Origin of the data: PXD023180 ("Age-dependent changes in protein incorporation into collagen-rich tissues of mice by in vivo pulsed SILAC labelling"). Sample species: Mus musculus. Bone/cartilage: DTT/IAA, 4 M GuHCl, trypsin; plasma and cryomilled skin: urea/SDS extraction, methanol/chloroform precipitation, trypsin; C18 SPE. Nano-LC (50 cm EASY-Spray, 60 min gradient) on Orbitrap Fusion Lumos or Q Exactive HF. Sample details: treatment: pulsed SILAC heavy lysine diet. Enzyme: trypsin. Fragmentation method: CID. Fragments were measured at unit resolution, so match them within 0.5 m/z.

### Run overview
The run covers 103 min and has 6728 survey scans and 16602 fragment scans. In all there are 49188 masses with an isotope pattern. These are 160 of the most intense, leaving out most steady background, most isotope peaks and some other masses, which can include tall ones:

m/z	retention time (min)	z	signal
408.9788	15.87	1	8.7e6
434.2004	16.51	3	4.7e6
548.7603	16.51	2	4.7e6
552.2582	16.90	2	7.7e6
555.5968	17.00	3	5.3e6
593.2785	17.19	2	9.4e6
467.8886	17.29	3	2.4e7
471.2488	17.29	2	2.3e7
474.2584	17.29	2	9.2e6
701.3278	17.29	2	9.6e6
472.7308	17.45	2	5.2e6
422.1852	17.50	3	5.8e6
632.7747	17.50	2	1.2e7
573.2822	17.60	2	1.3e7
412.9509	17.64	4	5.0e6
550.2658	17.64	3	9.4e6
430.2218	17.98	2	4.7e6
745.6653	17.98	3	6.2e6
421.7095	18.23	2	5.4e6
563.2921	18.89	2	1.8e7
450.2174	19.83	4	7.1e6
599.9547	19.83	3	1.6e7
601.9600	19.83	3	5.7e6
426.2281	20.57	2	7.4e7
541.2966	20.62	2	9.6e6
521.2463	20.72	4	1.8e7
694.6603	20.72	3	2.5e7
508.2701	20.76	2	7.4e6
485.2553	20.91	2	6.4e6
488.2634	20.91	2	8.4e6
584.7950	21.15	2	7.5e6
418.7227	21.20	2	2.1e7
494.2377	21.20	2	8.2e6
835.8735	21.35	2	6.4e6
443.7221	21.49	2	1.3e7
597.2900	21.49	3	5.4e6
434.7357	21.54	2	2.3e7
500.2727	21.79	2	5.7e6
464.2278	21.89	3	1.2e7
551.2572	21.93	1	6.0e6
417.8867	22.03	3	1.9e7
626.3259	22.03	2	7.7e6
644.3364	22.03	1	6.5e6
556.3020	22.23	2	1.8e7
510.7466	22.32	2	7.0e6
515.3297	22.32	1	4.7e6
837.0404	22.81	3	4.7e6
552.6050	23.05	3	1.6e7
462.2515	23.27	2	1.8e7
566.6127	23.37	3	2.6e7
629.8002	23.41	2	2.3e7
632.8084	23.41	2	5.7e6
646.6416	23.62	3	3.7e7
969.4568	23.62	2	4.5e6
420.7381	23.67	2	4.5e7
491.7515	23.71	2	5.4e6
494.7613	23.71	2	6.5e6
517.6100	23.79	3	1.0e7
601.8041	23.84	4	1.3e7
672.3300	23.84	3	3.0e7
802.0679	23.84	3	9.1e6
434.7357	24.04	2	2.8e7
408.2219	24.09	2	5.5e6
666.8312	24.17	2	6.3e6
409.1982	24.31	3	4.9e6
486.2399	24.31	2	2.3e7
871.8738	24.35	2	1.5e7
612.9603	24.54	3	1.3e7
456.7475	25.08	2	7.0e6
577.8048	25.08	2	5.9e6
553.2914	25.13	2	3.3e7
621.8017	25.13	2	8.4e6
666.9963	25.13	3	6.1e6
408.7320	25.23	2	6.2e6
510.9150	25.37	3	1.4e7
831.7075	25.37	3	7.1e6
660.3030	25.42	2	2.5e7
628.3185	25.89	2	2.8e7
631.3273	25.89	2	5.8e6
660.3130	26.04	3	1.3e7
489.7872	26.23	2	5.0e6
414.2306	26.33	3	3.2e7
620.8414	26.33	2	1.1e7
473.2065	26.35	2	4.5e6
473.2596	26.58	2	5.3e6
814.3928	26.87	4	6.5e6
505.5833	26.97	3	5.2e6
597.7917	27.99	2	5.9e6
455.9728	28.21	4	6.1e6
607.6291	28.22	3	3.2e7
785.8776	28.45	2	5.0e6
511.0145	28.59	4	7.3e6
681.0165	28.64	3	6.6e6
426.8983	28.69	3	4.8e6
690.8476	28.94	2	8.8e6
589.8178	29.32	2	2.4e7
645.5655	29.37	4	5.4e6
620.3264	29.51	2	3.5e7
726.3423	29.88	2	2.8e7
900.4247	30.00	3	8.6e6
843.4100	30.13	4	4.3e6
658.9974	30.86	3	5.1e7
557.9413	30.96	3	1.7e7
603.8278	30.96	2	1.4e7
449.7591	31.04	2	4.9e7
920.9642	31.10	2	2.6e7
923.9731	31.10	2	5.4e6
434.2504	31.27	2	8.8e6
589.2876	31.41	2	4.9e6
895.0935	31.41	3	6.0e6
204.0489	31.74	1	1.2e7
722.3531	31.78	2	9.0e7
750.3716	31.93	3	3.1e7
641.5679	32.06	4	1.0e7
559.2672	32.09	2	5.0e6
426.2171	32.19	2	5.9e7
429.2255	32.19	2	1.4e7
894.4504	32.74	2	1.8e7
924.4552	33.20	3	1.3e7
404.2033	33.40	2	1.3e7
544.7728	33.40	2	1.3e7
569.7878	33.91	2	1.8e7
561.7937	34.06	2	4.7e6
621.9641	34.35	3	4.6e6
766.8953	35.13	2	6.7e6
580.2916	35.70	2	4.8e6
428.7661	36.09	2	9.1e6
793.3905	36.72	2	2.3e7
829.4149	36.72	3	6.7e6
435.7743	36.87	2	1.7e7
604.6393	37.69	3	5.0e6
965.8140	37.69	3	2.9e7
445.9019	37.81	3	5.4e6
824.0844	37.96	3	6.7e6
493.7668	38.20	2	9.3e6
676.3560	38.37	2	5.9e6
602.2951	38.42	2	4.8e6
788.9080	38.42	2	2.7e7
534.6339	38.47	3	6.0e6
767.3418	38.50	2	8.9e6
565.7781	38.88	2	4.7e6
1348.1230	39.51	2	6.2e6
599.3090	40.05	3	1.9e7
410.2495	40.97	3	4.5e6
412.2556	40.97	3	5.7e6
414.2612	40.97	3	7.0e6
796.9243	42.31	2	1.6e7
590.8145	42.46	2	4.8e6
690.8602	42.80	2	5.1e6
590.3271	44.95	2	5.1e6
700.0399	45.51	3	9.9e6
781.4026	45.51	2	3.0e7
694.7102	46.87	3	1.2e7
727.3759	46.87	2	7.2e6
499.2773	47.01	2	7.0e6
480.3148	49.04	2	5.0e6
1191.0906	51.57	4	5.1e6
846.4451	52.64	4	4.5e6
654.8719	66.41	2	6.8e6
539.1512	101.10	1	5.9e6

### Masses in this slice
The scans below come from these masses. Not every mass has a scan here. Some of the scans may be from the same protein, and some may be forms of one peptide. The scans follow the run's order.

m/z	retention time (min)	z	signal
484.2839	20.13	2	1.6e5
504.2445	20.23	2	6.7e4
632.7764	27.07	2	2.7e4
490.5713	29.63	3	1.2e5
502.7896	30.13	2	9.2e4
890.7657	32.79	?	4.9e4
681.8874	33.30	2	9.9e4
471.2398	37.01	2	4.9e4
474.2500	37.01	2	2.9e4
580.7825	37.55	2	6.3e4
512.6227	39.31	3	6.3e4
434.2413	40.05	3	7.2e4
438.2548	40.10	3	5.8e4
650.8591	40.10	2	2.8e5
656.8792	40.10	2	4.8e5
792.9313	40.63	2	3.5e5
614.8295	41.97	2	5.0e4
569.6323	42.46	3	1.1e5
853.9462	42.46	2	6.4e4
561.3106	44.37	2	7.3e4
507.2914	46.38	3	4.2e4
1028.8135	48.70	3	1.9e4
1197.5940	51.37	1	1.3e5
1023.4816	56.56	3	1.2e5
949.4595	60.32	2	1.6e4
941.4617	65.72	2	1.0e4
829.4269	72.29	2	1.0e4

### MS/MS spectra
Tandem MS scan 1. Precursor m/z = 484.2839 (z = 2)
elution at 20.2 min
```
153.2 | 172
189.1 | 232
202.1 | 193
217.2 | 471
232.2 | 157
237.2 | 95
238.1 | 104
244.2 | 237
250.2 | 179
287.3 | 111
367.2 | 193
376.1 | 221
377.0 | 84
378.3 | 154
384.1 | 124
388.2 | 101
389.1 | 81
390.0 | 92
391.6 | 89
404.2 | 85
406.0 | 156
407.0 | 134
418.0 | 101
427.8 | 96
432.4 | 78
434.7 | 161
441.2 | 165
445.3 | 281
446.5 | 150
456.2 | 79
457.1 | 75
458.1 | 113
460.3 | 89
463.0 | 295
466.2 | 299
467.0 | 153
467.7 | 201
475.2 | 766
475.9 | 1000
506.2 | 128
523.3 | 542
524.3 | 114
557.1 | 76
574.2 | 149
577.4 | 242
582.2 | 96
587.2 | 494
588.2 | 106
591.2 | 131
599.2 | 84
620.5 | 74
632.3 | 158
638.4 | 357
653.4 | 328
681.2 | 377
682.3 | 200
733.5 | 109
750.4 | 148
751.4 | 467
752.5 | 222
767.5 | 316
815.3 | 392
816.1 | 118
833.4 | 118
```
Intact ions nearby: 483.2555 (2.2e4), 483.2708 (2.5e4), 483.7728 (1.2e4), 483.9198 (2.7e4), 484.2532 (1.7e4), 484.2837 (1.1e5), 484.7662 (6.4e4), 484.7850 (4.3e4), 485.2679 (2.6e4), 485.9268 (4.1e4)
Peptide call: SEIDHVK[+6.0201]K[+6.0201] 99%
Labelled peaks: [(153.2, "y1"), (189.1, "a2"), (217.2, "b2"), (287.3, "y2"), (445.3, "b4"), (475.2, "precursor-18^2"), (523.3, "y4"), (524.3, "y4 iso1"), (582.2, "b5"), (620.5, "y5-18"), (638.4, "y5"), (681.2, "b6"), (682.3, "b6 iso1"), (733.5, "y6-18"), (751.4, "y6"), (752.5, "y6 iso1"), (815.3, "b7")]

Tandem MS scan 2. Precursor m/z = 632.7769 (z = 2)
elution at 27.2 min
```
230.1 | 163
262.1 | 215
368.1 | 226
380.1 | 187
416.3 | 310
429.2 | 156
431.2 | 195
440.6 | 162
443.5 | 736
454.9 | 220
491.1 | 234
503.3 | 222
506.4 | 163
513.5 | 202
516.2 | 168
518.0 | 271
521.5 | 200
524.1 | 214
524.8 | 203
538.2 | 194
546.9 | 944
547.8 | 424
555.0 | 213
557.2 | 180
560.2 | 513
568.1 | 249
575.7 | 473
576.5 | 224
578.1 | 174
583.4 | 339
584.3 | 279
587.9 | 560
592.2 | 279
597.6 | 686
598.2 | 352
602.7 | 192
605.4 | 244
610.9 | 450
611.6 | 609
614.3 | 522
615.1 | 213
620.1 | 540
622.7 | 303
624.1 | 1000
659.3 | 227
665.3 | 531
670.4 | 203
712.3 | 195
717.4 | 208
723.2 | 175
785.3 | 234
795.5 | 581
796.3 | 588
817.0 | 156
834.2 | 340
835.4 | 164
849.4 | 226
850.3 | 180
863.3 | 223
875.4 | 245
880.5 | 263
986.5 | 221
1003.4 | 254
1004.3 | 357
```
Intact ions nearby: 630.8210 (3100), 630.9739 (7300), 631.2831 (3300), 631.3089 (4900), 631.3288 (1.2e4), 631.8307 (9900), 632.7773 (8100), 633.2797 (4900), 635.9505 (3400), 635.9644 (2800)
Peptide call: NM[+15.9949]QDTVEDYK[+6.0201] 99%
Labelled peaks: [(262.1, "b2"), (431.2, "y3"), (560.2, "y4"), (575.7, "y9^2"), (624.1, "precursor-18^2"), (659.3, "y5"), (834.2, "b7"), (835.4, "b7 iso1"), (875.4, "y7"), (1003.4, "y8")]

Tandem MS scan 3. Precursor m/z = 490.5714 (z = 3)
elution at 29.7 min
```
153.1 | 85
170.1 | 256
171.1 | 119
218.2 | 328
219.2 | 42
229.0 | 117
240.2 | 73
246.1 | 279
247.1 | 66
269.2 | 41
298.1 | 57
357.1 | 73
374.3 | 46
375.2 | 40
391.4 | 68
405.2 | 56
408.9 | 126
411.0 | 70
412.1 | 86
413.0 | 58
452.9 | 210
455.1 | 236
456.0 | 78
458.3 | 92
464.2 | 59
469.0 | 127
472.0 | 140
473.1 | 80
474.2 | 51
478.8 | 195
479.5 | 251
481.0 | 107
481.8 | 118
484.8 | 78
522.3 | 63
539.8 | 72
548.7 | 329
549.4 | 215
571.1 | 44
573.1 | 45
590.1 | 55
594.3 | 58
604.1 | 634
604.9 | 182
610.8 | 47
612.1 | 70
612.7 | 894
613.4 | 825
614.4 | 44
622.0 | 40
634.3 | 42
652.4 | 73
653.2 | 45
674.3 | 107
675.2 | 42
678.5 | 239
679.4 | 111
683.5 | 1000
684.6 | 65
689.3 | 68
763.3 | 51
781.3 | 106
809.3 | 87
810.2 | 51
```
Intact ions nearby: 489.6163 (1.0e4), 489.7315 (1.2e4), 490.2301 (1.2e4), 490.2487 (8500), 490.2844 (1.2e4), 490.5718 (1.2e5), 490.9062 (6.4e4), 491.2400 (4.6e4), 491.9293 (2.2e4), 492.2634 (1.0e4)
Peptide call: NMQDTVEDYK[+6.0201]SK[+6.0201] 99%
Labelled peaks: [(153.1, "y1"), (218.2, "a2"), (229.0, "b2-17"), (240.2, "y2"), (246.1, "b2"), (391.4, "y6^2"), (452.9, "y11^3"), (458.3, "b8-18^2"), (548.7, "b9^2 or y9^2"), (590.1, "b5"), (612.7, "y10^2"), (634.3, "y5-18"), (652.4, "y5"), (678.5, "y11^2"), (689.3, "b6"), (781.3, "y6")]

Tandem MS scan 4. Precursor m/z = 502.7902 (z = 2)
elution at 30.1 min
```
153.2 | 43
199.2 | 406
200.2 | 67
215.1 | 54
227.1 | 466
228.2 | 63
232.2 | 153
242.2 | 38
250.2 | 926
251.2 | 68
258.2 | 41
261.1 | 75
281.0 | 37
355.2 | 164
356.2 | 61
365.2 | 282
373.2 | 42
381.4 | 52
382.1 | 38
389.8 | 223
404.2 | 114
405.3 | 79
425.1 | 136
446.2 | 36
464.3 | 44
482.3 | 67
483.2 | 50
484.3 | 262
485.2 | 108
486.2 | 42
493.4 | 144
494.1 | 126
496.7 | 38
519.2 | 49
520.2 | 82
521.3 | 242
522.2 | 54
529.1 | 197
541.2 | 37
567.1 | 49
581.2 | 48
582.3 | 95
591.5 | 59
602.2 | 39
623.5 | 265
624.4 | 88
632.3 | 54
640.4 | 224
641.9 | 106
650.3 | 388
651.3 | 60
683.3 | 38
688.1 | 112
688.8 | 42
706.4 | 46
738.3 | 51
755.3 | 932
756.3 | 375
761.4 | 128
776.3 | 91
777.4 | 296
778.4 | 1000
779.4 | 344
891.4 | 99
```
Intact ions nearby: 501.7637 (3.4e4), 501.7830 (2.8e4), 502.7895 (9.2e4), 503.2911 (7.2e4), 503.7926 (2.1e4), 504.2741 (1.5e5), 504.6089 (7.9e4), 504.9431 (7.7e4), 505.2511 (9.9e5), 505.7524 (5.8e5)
Peptide call: ILQEGVDPK[+6.0201] 99%
Labelled peaks: [(153.2, "y1"), (199.2, "a2"), (227.1, "b2"), (232.2, "y2-18"), (250.2, "y2"), (261.1, "y5^2"), (355.2, "b3"), (365.2, "y3"), (389.8, "y7^2"), (464.3, "y4"), (484.3, "b4"), (485.2, "b4 iso1"), (521.3, "y5"), (522.2, "y5 iso1"), (541.2, "b5"), (632.3, "y6-18"), (640.4, "b6"), (650.3, "y6"), (651.3, "y6 iso1"), (738.3, "b7-17"), (755.3, "b7"), (756.3, "b7 iso1"), (761.4, "y7-17"), (778.4, "y7"), (779.4, "y7 iso1"), (891.4, "y8")]

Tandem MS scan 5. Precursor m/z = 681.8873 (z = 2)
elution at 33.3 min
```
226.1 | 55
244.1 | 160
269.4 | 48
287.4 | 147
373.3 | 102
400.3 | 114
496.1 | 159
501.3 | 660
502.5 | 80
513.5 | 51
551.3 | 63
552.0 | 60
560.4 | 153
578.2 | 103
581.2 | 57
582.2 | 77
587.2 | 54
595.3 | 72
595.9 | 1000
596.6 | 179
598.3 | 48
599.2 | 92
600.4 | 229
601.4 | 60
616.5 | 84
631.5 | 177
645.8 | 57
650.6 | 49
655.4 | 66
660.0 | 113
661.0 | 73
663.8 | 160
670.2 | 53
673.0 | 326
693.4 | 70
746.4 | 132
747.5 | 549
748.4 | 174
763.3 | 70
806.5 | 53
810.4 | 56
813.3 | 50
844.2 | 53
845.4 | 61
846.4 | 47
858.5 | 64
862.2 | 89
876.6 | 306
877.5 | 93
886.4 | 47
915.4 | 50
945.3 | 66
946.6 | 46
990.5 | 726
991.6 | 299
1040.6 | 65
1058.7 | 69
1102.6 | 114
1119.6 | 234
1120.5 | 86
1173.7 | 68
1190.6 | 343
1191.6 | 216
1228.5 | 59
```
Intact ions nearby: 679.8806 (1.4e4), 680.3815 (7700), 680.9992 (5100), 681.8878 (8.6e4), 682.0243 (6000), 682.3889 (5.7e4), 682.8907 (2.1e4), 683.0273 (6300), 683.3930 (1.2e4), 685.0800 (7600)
Peptide call: TAAENEFVTLK[+6.0201]K[+6.0201] 98%
Labelled peaks: [(226.1, "b3-18"), (244.1, "b3"), (287.4, "y2"), (373.3, "b4"), (400.3, "y3"), (496.1, "y8^2"), (501.3, "y4"), (502.5, "y4 iso1"), (551.3, "y9-18^2"), (560.4, "y9^2"), (595.9, "y10^2"), (598.3, "b6-18"), (599.2, "b6-17"), (600.4, "y5"), (601.4, "y5 iso1"), (631.5, "y11^2"), (673.0, "precursor-18^2"), (747.5, "y6"), (748.4, "y6 iso1"), (763.3, "b7"), (845.4, "b8-17"), (858.5, "y7-18"), (876.6, "y7"), (877.5, "y7 iso1"), (990.5, "y8"), (991.6, "y8 iso1"), (1102.6, "y9-17"), (1119.6, "y9"), (1120.5, "y9 iso1"), (1173.7, "y10-17"), (1190.6, "y10"), (1191.6, "y10 iso1")]

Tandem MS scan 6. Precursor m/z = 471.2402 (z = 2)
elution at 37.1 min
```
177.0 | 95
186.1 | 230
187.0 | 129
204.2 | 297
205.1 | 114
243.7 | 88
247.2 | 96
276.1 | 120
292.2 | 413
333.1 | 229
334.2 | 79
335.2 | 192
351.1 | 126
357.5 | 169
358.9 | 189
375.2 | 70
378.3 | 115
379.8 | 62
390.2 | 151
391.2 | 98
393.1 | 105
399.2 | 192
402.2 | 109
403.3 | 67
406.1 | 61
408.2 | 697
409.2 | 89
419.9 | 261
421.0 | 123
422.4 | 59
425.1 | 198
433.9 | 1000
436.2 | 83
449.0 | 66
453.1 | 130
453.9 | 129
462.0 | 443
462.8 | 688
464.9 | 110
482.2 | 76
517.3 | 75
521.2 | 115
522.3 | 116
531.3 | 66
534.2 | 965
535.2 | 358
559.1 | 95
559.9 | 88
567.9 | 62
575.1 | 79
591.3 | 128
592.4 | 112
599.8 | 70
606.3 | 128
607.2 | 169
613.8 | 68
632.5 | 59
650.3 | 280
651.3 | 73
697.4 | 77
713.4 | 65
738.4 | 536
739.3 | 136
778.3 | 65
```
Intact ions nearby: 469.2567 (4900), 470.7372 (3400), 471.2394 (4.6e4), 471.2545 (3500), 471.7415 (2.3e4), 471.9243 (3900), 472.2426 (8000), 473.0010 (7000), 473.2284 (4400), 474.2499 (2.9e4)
Peptide call: YKELGFQG 99%
Labelled peaks: [(186.1, "y2-18"), (204.2, "y2"), (292.2, "b2"), (351.1, "y3"), (408.2, "y4"), (409.2, "y4 iso1"), (433.9, "b7^2"), (462.0, "precursor-18^2"), (517.3, "b4-17"), (521.2, "y5"), (534.2, "b4"), (535.2, "b4 iso1"), (591.3, "b5"), (650.3, "y6"), (651.3, "y6 iso1"), (738.4, "b6"), (739.3, "b6 iso1"), (778.3, "y7")]

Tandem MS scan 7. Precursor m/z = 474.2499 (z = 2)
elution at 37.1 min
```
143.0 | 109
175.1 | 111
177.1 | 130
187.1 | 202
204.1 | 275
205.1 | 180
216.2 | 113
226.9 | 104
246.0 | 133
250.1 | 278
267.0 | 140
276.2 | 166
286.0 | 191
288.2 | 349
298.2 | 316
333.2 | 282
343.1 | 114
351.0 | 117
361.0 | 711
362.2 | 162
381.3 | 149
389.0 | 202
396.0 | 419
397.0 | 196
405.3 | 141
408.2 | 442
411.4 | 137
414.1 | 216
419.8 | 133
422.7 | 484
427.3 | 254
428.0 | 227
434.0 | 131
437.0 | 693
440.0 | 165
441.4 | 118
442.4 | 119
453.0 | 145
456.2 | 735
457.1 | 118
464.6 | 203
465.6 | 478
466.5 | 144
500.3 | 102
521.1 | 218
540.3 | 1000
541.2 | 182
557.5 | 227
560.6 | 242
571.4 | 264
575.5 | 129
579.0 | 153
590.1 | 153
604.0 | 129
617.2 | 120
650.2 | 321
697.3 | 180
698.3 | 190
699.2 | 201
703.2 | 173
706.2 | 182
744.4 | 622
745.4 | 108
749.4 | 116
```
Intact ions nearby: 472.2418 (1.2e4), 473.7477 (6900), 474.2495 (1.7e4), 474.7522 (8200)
Against scan 6, this peptide measures about 6.02 Da heavier. Shared peaks include scan 6's y2, y4 and y6. Moved by the same mass, divided by the ion's charge: that scan's b2 to 298.2, b4 to 540.3, b6 to 744.4, b7^2 to 437.0.
Peptide call: YK[+6.0201]ELGFQG 99%
Labelled peaks: [(187.1, "y2-17"), (204.1, "y2"), (298.2, "b2"), (333.2, "y3-18"), (408.2, "y4"), (427.3, "b3"), (437.0, "b7^2"), (540.3, "b4"), (541.2, "b4 iso1"), (650.2, "y6"), (744.4, "b6"), (745.4, "b6 iso1")]

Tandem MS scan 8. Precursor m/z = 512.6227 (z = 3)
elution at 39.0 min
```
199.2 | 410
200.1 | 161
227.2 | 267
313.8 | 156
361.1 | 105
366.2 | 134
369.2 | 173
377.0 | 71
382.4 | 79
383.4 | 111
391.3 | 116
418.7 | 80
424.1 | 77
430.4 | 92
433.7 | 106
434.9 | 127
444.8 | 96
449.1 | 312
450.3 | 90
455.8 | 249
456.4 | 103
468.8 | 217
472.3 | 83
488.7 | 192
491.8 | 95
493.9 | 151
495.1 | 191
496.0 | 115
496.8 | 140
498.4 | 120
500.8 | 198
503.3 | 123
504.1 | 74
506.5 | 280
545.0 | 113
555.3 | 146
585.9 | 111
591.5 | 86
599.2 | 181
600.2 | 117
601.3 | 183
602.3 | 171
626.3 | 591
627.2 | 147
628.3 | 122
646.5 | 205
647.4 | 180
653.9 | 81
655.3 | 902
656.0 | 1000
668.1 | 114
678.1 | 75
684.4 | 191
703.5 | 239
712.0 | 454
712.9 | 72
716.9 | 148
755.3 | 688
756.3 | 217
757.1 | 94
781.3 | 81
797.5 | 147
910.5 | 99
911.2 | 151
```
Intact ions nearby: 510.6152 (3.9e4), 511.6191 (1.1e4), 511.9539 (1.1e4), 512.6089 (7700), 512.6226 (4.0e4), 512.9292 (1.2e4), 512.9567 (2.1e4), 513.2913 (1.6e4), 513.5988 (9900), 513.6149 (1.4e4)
Peptide call: LLK[+6.0201]EYQELM[+15.9949]NVK[+6.0201] 99%
Labelled peaks: [(199.2, "a2"), (227.2, "b2"), (361.1, "b3"), (366.2, "y3"), (382.4, "b6-18^2"), (391.3, "b6^2"), (455.8, "b7^2"), (472.3, "b4-18"), (585.9, "b9^2"), (626.3, "y5"), (627.2, "y5 iso1"), (655.3, "y10^2"), (712.0, "y11^2"), (755.3, "y6"), (756.3, "y6 iso1"), (781.3, "b6"), (910.5, "b7")]

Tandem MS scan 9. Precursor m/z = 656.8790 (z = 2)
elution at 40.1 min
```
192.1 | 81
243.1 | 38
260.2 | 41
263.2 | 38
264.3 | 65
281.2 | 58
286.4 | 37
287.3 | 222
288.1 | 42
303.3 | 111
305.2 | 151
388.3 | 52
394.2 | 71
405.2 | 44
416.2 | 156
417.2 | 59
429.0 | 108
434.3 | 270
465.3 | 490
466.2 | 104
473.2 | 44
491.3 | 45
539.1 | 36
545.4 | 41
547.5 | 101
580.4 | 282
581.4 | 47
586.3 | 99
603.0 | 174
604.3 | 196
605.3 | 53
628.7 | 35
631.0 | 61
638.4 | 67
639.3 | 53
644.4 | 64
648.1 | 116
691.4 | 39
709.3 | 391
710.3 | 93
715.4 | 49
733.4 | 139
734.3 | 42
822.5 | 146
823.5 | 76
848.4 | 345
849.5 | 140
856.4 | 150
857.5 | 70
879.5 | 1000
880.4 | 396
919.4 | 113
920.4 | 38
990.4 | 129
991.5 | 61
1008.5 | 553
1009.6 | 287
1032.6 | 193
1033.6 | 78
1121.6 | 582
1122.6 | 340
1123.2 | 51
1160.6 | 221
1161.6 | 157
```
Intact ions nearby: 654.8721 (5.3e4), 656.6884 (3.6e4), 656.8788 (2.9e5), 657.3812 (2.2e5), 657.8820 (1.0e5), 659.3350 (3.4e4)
Peptide call: GK[+6.0201]LEGLEDALQK[+6.0201] 99%
Labelled peaks: [(192.1, "b2"), (263.2, "y2-18"), (281.2, "y2"), (287.3, "b3-18"), (305.2, "b3"), (394.2, "y3"), (416.2, "b4-18"), (434.3, "b4"), (465.3, "y4"), (466.2, "y4 iso1"), (473.2, "b5-18"), (491.3, "b5"), (580.4, "y5"), (581.4, "y5 iso1"), (586.3, "b6-18"), (604.3, "b6"), (605.3, "b6 iso1"), (648.1, "precursor-18^2"), (691.4, "y6-18"), (709.3, "y6"), (710.3, "y6 iso1"), (715.4, "b7-18"), (733.4, "b7"), (734.3, "b7 iso1"), (822.5, "y7"), (823.5, "y7 iso1"), (848.4, "b8"), (849.5, "b8 iso1"), (879.5, "y8"), (880.4, "y8 iso1"), (919.4, "b9"), (920.4, "b9 iso1"), (990.4, "y9-18"), (1008.5, "y9"), (1009.6, "y9 iso1"), (1032.6, "b10"), (1033.6, "b10 iso1"), (1121.6, "y10"), (1122.6, "y10 iso1"), (1160.6, "b11"), (1161.6, "b11 iso1")]

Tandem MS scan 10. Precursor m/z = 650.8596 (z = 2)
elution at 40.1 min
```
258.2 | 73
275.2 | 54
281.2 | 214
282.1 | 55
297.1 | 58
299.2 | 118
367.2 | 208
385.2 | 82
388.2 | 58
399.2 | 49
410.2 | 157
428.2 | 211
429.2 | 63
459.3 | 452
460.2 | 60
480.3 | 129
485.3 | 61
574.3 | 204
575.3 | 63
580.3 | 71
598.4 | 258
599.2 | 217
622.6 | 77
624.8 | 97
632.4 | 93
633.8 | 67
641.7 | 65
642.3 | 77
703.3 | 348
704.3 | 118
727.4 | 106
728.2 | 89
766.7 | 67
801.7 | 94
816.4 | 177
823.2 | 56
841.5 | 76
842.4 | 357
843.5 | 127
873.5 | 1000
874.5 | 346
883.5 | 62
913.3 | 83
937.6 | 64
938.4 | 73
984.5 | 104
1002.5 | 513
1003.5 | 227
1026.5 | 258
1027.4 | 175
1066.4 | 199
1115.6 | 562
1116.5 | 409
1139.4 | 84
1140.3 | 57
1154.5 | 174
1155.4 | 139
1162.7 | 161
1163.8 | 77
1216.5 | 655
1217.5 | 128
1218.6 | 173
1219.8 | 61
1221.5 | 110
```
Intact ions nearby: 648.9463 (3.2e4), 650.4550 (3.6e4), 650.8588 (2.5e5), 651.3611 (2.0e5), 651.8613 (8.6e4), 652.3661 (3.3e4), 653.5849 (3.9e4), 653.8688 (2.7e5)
Peptide call: GKLEGLEDALQK 99%
Labelled peaks: [(258.2, "y2-17"), (275.2, "y2"), (281.2, "b3-18"), (299.2, "b3"), (388.2, "y3"), (410.2, "b4-18"), (428.2, "b4"), (429.2, "b4 iso1"), (459.3, "y4"), (460.2, "y4 iso1"), (485.3, "b5"), (574.3, "y5"), (575.3, "y5 iso1"), (580.3, "b6-18"), (598.4, "b6"), (703.3, "y6"), (704.3, "y6 iso1"), (727.4, "b7"), (816.4, "y7"), (842.4, "b8"), (843.5, "b8 iso1"), (873.5, "y8"), (874.5, "y8 iso1"), (913.3, "b9"), (984.5, "y9-18"), (1002.5, "y9"), (1003.5, "y9 iso1"), (1026.5, "b10"), (1027.4, "b10 iso1"), (1115.6, "y10"), (1116.5, "y10 iso1"), (1154.5, "b11"), (1155.4, "b11 iso1")]

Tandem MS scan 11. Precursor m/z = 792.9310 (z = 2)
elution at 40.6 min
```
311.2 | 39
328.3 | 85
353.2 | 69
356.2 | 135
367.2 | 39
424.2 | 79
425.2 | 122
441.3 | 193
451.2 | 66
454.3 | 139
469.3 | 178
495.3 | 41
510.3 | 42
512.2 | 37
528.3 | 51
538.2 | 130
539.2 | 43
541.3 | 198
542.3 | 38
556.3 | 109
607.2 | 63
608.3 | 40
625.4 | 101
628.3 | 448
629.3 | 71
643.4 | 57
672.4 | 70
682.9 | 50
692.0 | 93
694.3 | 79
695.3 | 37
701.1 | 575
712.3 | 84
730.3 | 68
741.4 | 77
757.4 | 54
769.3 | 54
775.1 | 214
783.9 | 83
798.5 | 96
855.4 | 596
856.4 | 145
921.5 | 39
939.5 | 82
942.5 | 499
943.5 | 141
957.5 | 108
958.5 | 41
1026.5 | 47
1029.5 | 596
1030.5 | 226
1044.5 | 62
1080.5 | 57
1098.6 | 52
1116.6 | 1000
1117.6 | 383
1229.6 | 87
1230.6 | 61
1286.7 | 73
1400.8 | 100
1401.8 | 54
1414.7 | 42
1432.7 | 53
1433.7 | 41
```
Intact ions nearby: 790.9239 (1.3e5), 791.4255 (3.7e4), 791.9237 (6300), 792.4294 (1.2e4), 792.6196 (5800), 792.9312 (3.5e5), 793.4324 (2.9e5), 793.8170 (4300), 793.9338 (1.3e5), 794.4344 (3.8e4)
Peptide call: AIGGGLSSSGGLSSSTIK[+6.0201] 99%
Labelled peaks: [(328.3, "a5"), (356.2, "b5"), (367.2, "y3"), (441.3, "a6"), (451.2, "b6-18"), (454.3, "y4"), (469.3, "b6"), (528.3, "a7"), (538.2, "b7-18"), (539.2, "b7-18 iso1"), (541.3, "y5"), (542.3, "y5 iso1"), (556.3, "b7"), (625.4, "b8-18"), (628.3, "y6"), (629.3, "y6 iso1"), (643.4, "b8"), (672.4, "y15^2"), (692.0, "y16-18^2"), (701.1, "y16^2"), (712.3, "b9-18"), (730.3, "b9"), (741.4, "y7"), (757.4, "y17^2"), (769.3, "b10-18"), (783.9, "precursor-18^2"), (798.5, "y8"), (855.4, "y9"), (856.4, "y9 iso1"), (939.5, "b12-18"), (942.5, "y10"), (943.5, "y10 iso1"), (957.5, "b12"), (958.5, "b12 iso1"), (1026.5, "b13-18"), (1029.5, "y11"), (1030.5, "y11 iso1"), (1044.5, "b13"), (1098.6, "y12-18"), (1116.6, "y12"), (1117.6, "y12 iso1"), (1229.6, "y13"), (1230.6, "y13 iso1"), (1286.7, "y14"), (1400.8, "y16"), (1401.8, "y16 iso1"), (1414.7, "b17-18"), (1432.7, "b17"), (1433.7, "b17 iso1")]

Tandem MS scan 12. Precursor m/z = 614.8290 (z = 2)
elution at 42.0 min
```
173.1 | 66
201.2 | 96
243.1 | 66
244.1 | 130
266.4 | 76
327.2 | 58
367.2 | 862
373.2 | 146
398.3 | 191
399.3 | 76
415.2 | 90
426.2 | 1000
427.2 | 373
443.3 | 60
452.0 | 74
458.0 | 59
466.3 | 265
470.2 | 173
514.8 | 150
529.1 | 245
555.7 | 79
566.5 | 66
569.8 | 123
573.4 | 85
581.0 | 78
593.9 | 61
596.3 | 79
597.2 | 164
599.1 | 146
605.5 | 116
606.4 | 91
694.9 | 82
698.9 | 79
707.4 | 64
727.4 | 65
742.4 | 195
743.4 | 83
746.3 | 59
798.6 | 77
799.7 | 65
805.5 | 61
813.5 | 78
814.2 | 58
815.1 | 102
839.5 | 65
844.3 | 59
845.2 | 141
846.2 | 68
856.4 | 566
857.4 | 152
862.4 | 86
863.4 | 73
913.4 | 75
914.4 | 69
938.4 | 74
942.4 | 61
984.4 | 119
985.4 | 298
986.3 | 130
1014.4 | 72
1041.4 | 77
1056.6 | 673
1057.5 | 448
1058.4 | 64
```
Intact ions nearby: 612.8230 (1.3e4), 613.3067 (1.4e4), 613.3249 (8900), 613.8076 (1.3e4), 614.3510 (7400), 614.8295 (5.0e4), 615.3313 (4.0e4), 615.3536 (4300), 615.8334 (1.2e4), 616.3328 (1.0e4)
Compared with scan 5, this peptide measures about 134.12 Da lighter. Shared peaks include that scan's b3 and b4. Moved by the same mass: that scan's y4 to 367.2 (y3 here), y5 to 466.3 (y4 here), y7 to 742.4 (y6 here), y8 to 856.4 (y7 here), y9 to 985.4 (y8 here).
Peptide call: TAAENEFVTLK[+6.0201] 99%
Labelled peaks: [(173.1, "b2"), (244.1, "b3"), (367.2, "y3"), (373.2, "b4"), (466.3, "y4"), (470.2, "b5-17"), (529.1, "y9^2"), (596.3, "y5-17"), (599.1, "b6-17"), (742.4, "y6"), (743.4, "y6 iso1"), (746.3, "b7-17"), (839.5, "y7-17"), (844.3, "b8-18"), (856.4, "y7"), (857.4, "y7 iso1"), (862.4, "b8"), (985.4, "y8"), (986.3, "y8 iso1"), (1056.6, "y9"), (1057.5, "y9 iso1")]

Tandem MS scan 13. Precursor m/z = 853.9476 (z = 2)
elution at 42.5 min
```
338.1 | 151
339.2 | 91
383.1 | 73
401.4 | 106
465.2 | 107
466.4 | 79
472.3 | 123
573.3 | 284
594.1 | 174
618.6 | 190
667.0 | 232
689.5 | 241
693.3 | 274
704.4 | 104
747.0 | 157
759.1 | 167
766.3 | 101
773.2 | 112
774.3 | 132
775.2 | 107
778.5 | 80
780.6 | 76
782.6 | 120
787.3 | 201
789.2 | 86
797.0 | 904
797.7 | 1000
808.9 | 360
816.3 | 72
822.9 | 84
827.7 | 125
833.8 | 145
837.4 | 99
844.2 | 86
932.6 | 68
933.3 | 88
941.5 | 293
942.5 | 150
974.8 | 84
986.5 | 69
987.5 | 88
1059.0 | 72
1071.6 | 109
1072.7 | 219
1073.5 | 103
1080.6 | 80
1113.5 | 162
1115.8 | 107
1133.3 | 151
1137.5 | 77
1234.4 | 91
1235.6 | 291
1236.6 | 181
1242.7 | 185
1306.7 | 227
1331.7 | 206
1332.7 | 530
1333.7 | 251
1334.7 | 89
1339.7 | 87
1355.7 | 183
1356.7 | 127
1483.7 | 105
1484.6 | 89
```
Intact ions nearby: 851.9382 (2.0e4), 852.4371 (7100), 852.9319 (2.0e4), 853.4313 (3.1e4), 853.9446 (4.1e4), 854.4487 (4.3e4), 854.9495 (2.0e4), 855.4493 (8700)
Peptide call: DVDAAYMNK[+6.0201]VELQAK[+6.0201] 99%
Labelled peaks: [(383.1, "b4-18"), (401.4, "b4"), (465.2, "y4"), (472.3, "b5"), (594.1, "y5"), (618.6, "y10^2"), (689.5, "y12^2"), (693.3, "y6"), (747.0, "y13^2"), (766.3, "b7"), (827.7, "y7"), (941.5, "y8"), (942.5, "y8 iso1"), (986.5, "a9"), (1072.7, "y9"), (1073.5, "y9 iso1"), (1113.5, "b10"), (1235.6, "y10"), (1236.6, "y10 iso1"), (1242.7, "b11"), (1306.7, "y11"), (1355.7, "b12"), (1356.7, "b12 iso1"), (1483.7, "b13"), (1484.6, "b13 iso1")]

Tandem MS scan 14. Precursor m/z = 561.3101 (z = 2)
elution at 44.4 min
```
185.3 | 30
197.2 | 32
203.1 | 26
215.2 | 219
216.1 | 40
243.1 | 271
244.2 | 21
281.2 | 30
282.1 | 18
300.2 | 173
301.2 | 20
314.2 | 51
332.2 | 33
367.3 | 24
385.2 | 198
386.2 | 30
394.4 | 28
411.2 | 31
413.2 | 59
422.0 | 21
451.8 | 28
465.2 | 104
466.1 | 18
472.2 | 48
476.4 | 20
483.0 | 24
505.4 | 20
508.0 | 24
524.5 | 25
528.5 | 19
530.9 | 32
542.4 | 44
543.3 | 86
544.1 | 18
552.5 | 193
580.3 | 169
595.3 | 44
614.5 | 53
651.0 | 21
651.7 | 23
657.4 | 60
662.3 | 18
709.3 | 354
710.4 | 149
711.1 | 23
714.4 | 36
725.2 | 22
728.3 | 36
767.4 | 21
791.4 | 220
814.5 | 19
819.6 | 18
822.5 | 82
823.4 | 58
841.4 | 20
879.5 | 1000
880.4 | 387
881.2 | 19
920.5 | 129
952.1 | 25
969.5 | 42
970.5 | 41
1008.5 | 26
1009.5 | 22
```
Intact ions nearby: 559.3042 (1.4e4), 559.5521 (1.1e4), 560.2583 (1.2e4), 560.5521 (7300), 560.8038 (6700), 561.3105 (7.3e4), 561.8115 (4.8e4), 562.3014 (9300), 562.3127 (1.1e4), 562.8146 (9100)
Relative to scan 9, this peptide measures about 191.14 Da lighter. Shared peaks include that scan's y2, y3, y4, y5, y6, y7, y8 and y9. Shifted by that mass: scan 9's b4 to 243.1 (b2 here), b5 to 300.2 (b3 here), b6 to 413.2 (b4 here), b7 to 542.4 (b5 here), b8 to 657.4 (b6 here).
Peptide call: LEGLEDALQK[+6.0201] 99%
Labelled peaks: [(215.2, "a2"), (243.1, "b2"), (281.2, "y2"), (300.2, "b3"), (385.2, "a4"), (394.4, "y3"), (413.2, "b4"), (465.2, "y4"), (466.1, "y4 iso1"), (542.4, "b5"), (552.5, "precursor-18^2"), (580.3, "y5"), (657.4, "b6"), (709.3, "y6"), (728.3, "b7"), (822.5, "y7"), (841.4, "b8"), (879.5, "y8"), (880.4, "y8 iso1"), (969.5, "b9"), (1008.5, "y9")]

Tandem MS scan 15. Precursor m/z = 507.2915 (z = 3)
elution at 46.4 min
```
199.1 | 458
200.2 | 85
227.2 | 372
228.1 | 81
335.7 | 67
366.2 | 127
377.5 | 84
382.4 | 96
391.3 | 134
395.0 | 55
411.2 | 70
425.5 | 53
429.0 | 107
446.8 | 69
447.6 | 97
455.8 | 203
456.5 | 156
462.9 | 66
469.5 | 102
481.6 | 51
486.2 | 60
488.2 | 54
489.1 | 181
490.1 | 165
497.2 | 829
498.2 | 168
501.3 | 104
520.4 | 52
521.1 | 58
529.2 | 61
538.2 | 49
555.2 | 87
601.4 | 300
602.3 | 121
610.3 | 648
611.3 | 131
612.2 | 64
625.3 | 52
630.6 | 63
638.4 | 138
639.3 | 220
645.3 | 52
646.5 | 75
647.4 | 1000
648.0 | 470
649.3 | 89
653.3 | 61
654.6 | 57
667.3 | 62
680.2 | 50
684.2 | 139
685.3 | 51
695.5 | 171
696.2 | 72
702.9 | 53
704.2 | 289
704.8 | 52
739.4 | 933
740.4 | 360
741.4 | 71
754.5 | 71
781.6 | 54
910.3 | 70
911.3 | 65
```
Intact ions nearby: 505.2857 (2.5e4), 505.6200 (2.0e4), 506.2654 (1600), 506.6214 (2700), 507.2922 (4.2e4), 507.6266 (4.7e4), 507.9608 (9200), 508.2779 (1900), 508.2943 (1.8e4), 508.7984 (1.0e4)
Compared with scan 8, the neutral mass is about 15.99 Da lighter. Recurring here: scan 8's b2, b6^2, b7^2 and y3. Shifted by that mass, divided by the ion's charge: scan 8's y5 to 610.3, y6 to 739.4, y10^2 to 647.4, y11^2 to 704.2.
Peptide call: LLK[+6.0201]EYQELMNVK[+6.0201] 99%
Labelled peaks: [(199.1, "a2"), (227.2, "b2"), (366.2, "y3"), (382.4, "b6-18^2"), (391.3, "b6^2"), (455.8, "b7^2"), (497.2, "y4"), (498.2, "y4 iso1"), (501.3, "precursor-18^3"), (610.3, "y5"), (611.3, "y5 iso1"), (638.4, "y10-18^2"), (647.4, "y10^2"), (653.3, "b5"), (684.2, "b11^2"), (704.2, "y11^2"), (739.4, "y6"), (740.4, "y6 iso1")]

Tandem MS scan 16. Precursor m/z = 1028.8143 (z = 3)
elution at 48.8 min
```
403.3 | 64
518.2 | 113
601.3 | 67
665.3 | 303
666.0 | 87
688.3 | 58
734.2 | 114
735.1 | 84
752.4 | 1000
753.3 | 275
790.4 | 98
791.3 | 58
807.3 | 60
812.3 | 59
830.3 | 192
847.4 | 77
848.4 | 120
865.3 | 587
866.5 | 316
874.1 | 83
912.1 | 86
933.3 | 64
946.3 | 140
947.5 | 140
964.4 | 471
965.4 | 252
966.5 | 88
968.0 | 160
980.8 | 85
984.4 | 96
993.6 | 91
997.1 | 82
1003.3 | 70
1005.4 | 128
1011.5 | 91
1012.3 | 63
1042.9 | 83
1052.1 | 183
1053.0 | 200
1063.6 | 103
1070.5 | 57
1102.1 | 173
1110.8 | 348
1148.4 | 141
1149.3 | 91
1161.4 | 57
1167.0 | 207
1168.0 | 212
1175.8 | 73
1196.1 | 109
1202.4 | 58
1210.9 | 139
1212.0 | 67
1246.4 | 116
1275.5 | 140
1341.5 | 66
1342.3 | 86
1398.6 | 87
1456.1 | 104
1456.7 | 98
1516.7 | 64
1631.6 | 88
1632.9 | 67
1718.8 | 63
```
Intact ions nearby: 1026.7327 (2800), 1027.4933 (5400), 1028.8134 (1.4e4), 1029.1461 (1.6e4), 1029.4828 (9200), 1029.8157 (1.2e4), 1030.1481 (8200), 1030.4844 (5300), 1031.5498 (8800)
Peptide call: ALYEAELSQM[+15.9949]QTHISDTSVVLSM[+15.9949]DNNR 98%
Labelled peaks: [(403.3, "y3"), (518.2, "y4"), (665.3, "y5"), (752.4, "y6"), (753.3, "y6 iso1"), (790.4, "b7"), (791.3, "b7 iso1"), (807.3, "b14-18^2"), (847.4, "y7-18"), (865.3, "y7"), (866.5, "y7 iso1"), (964.4, "y8"), (965.4, "y8 iso1"), (968.0, "b17^2"), (1005.4, "b9"), (1011.5, "b18^2"), (1052.1, "b19-18^2"), (1063.6, "y9"), (1110.8, "b20^2"), (1148.4, "y20^2"), (1167.0, "b21^2"), (1210.9, "b22^2"), (1275.5, "b23-17^2 or b23-18^2"), (1341.5, "b24^2"), (1398.6, "b25^2"), (1456.1, "b26^2"), (1631.6, "b14"), (1718.8, "b15")]

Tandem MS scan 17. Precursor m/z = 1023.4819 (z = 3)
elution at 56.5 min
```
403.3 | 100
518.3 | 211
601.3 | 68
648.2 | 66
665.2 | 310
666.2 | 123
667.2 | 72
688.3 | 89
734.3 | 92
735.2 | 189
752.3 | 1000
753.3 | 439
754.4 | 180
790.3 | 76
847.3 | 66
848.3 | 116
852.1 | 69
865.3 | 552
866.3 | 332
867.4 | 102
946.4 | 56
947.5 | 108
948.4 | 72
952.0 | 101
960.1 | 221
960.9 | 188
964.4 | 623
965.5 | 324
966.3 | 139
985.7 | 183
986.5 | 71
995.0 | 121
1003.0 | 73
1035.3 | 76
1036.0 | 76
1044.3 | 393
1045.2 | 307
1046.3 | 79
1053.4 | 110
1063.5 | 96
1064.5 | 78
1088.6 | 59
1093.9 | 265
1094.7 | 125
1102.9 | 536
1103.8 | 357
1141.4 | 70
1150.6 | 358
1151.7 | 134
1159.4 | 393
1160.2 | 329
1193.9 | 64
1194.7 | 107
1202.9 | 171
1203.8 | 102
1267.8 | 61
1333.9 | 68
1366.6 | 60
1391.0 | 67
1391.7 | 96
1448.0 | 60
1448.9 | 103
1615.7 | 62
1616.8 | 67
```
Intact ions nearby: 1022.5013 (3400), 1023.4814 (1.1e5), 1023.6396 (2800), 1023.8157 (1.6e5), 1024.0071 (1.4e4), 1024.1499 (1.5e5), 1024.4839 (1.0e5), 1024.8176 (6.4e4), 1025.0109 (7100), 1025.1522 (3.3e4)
Relative to scan 16, this peptide measures about 16.00 Da lighter. Recurring here: scan 16's b7, y3, y4, y5, y6, y7, y8 and y9. Shifted by that mass, divided by the ion's charge: that scan's b14 to 1615.7, b17^2 to 960.1, b20^2 to 1102.9, b21^2 to 1159.4, b22^2 to 1202.9.
Peptide call: ALYEAELSQMQTHISDTSVVLSM[+15.9949]DNNR 95%
Labelled peaks: [(403.3, "y3"), (518.3, "y4"), (648.2, "y5-17"), (665.2, "y5"), (666.2, "y5 iso1"), (734.3, "y6-18"), (735.2, "y6-17"), (752.3, "y6"), (753.3, "y6 iso1"), (790.3, "b7"), (847.3, "y7-18"), (848.3, "y7-17"), (865.3, "y7"), (866.3, "y7 iso1"), (946.4, "y8-18"), (947.5, "y8-17"), (948.4, "y8-17 iso1"), (960.1, "b17^2"), (964.4, "y8"), (965.5, "y8 iso1"), (1053.4, "b19^2"), (1063.5, "y9"), (1064.5, "y9 iso1"), (1102.9, "b20^2"), (1150.6, "y10"), (1151.7, "y10 iso1"), (1159.4, "b21^2"), (1202.9, "b22^2"), (1333.9, "b24^2"), (1366.6, "y12"), (1615.7, "b14"), (1616.8, "b14 iso1")]

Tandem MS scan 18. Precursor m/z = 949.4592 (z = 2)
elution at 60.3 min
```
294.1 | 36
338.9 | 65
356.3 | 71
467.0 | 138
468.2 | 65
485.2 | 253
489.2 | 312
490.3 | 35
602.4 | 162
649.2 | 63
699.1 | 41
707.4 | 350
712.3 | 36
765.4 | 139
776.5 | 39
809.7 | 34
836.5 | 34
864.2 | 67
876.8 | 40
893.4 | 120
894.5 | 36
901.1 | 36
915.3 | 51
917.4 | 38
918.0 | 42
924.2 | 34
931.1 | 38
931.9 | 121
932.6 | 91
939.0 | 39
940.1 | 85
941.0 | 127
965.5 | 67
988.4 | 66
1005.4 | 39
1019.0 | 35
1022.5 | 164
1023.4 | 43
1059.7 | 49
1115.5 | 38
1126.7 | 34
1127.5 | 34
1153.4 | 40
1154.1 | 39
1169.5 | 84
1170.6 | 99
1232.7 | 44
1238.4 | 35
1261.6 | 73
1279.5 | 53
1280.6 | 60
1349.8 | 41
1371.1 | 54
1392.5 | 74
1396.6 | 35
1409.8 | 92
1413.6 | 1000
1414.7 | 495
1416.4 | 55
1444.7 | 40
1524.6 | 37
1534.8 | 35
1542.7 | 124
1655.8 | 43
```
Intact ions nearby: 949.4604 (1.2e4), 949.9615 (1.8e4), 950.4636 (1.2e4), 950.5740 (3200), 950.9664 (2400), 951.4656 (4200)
Peptide call: QNLEPM[+15.9949]FEQYISNLR 99%
Labelled peaks: [(356.3, "b3"), (467.0, "b4-18"), (485.2, "b4"), (489.2, "y4"), (490.3, "y4 iso1"), (602.4, "y5"), (707.4, "y11^2"), (712.3, "b6-17"), (765.4, "y6"), (893.4, "y7"), (894.5, "y7 iso1"), (940.1, "precursor-18^2"), (988.4, "b8-17"), (1022.5, "y8"), (1023.4, "y8 iso1"), (1115.5, "b9-18"), (1169.5, "y9"), (1279.5, "b10-17"), (1392.5, "b11-17"), (1396.6, "y11-17"), (1409.8, "b11"), (1413.6, "y11"), (1414.7, "y11 iso1"), (1524.6, "y12-18"), (1542.7, "y12"), (1655.8, "y13")]

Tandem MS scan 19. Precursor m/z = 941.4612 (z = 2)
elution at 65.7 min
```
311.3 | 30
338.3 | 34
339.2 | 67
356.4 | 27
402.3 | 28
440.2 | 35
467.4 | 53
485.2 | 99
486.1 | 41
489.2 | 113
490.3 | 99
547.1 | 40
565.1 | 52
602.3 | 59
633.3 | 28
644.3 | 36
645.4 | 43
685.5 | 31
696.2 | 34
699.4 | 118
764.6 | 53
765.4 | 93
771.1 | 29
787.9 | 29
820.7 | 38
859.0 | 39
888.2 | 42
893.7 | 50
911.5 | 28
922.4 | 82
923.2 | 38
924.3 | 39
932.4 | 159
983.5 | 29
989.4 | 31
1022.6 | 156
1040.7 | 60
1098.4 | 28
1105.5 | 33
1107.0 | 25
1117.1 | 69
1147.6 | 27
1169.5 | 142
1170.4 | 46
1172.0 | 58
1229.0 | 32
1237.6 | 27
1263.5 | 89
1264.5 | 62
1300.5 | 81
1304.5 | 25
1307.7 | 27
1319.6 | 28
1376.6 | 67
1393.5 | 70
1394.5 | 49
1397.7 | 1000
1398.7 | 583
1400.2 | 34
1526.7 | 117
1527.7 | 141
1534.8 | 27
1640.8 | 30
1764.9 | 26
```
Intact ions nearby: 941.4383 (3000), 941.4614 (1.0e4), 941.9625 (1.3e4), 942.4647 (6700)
Relative to scan 18, this peptide measures about 16.00 Da lighter. The peaks in common include that scan's b4, y4, y5, y6, y8 and y9. Moved by the same mass, divided by the ion's charge: scan 18's b11 to 1393.5, y11 to 1397.7, y11^2 to 699.4, y12 to 1526.7.
Peptide call: QNLEPMFEQYISNLR 99%
Labelled peaks: [(338.3, "b3-18"), (339.2, "b3-17"), (402.3, "y3"), (485.2, "b4"), (486.1, "b4 iso1"), (489.2, "y4"), (565.1, "b5-17"), (602.3, "y5"), (696.2, "b6-17"), (699.4, "y11^2"), (765.4, "y6"), (932.4, "precursor-18^2"), (989.4, "b8"), (1022.6, "y8"), (1169.5, "y9"), (1170.4, "y9 iso1"), (1263.5, "b10-17"), (1264.5, "b10-17 iso1"), (1300.5, "y10"), (1376.6, "b11-17"), (1393.5, "b11"), (1394.5, "b11 iso1"), (1397.7, "y11"), (1398.7, "y11 iso1"), (1526.7, "y12")]

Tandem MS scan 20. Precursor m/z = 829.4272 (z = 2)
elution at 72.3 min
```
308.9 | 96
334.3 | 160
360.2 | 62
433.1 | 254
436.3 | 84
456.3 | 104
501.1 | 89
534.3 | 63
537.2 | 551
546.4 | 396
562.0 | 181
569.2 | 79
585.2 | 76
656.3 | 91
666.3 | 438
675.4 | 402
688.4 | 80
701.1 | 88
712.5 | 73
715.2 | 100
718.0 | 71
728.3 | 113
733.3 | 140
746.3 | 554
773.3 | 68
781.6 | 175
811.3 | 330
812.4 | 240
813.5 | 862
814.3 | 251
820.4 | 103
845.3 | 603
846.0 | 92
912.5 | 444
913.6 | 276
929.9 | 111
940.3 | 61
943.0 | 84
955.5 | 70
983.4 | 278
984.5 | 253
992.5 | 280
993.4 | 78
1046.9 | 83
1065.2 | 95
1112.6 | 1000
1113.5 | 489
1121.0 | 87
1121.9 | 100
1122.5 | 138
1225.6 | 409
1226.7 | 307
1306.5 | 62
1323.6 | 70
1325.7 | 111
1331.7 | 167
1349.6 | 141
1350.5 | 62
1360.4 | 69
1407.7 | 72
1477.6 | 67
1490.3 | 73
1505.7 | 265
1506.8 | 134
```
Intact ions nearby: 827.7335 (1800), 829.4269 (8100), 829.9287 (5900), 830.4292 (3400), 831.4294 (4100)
Peptide call: ADM[+15.9949]VIEAVFEDLGVK[+6.0201] 99%
Labelled peaks: [(334.3, "b3"), (433.1, "b4"), (537.2, "y5"), (546.4, "b5"), (666.3, "y6"), (675.4, "b6"), (728.3, "b7-18"), (746.3, "b7"), (813.5, "y7"), (814.3, "y7 iso1"), (820.4, "precursor-18^2"), (845.3, "b8"), (912.5, "y8"), (913.6, "y8 iso1"), (983.4, "y9"), (992.5, "b9"), (993.4, "b9 iso1"), (1112.6, "y10"), (1113.5, "y10 iso1"), (1225.6, "y11"), (1226.7, "y11 iso1"), (1331.7, "b12-18"), (1349.6, "b12"), (1350.5, "b12 iso1"), (1477.6, "a14"), (1505.7, "b14"), (1506.8, "b14 iso1")]

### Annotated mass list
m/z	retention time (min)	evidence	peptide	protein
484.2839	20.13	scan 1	SEIDHVK[+6.0201]K[+6.0201]	Krt6a (or a close relative)
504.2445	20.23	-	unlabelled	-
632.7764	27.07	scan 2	NM[+15.9949]QDTVEDYK[+6.0201]	Krt6a (or a close relative)
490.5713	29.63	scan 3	NMQDTVEDYK[+6.0201]SK[+6.0201]	Krt6a (or a close relative)
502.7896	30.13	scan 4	ILQEGVDPK[+6.0201]	Hadha
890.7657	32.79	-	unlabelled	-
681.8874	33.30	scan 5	TAAENEFVTLK[+6.0201]K[+6.0201]	Krt6a (or a close relative)
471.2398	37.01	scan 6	YKELGFQG	Mb
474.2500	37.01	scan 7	YK[+6.0201]ELGFQG	Mb
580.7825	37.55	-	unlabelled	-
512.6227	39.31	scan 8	LLK[+6.0201]EYQELM[+15.9949]NVK[+6.0201]	Krt6a (or a close relative)
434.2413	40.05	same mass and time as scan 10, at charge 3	GKLEGLEDALQK	Krt6a (or a close relative)
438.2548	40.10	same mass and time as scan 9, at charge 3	GK[+6.0201]LEGLEDALQK[+6.0201]	Krt6a (or a close relative)
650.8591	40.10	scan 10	GKLEGLEDALQK	Krt6a (or a close relative)
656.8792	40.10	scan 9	GK[+6.0201]LEGLEDALQK[+6.0201]	Krt6a (or a close relative)
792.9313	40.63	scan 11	AIGGGLSSSGGLSSSTIK[+6.0201]	Krt6a (or a close relative)
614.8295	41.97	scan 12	TAAENEFVTLK[+6.0201]	Krt6a (or a close relative)
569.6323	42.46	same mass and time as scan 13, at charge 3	DVDAAYMNK[+6.0201]VELQAK[+6.0201]	Krt6a (or a close relative)
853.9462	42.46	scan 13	DVDAAYMNK[+6.0201]VELQAK[+6.0201]	Krt6a (or a close relative)
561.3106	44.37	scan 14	LEGLEDALQK[+6.0201]	Krt6a (or a close relative)
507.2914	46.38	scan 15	LLK[+6.0201]EYQELMNVK[+6.0201]	Krt6a (or a close relative)
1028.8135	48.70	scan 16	ALYEAELSQM[+15.9949]QTHISDTSVVLSM[+15.9949]DNNR	Krt6a (or a close relative)
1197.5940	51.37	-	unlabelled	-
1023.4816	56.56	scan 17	ALYEAELSQMQTHISDTSVVLSM[+15.9949]DNNR	Krt6a (or a close relative)
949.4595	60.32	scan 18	QNLEPM[+15.9949]FEQYISNLR	Krt6a (or a close relative)
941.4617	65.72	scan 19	QNLEPMFEQYISNLR	Krt6a (or a close relative)
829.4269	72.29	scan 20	ADM[+15.9949]VIEAVFEDLGVK[+6.0201]	Hadha

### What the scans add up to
- Scans 1, 2, 3, 5, 8, 9, 10, 11, 12, 13, 14, 15, 16, 17, 18 and 19: 12 peptides of Keratin, type II cytoskeletal 6A (Krt6a, P50446). These scans cover residues 197-211, 230-241, 250-276, 289-315, 382-389, 414-425, 433-444 and 523-540 of its 553 residues. 9 of the peptides could also come from a close relative.
- Scans 4 and 20: 2 peptides of Trifunctional enzyme subunit alpha, mitochondrial (Hadha, Q8BMS1). These scans cover residues 441-455 and 561-569 of its 763 residues.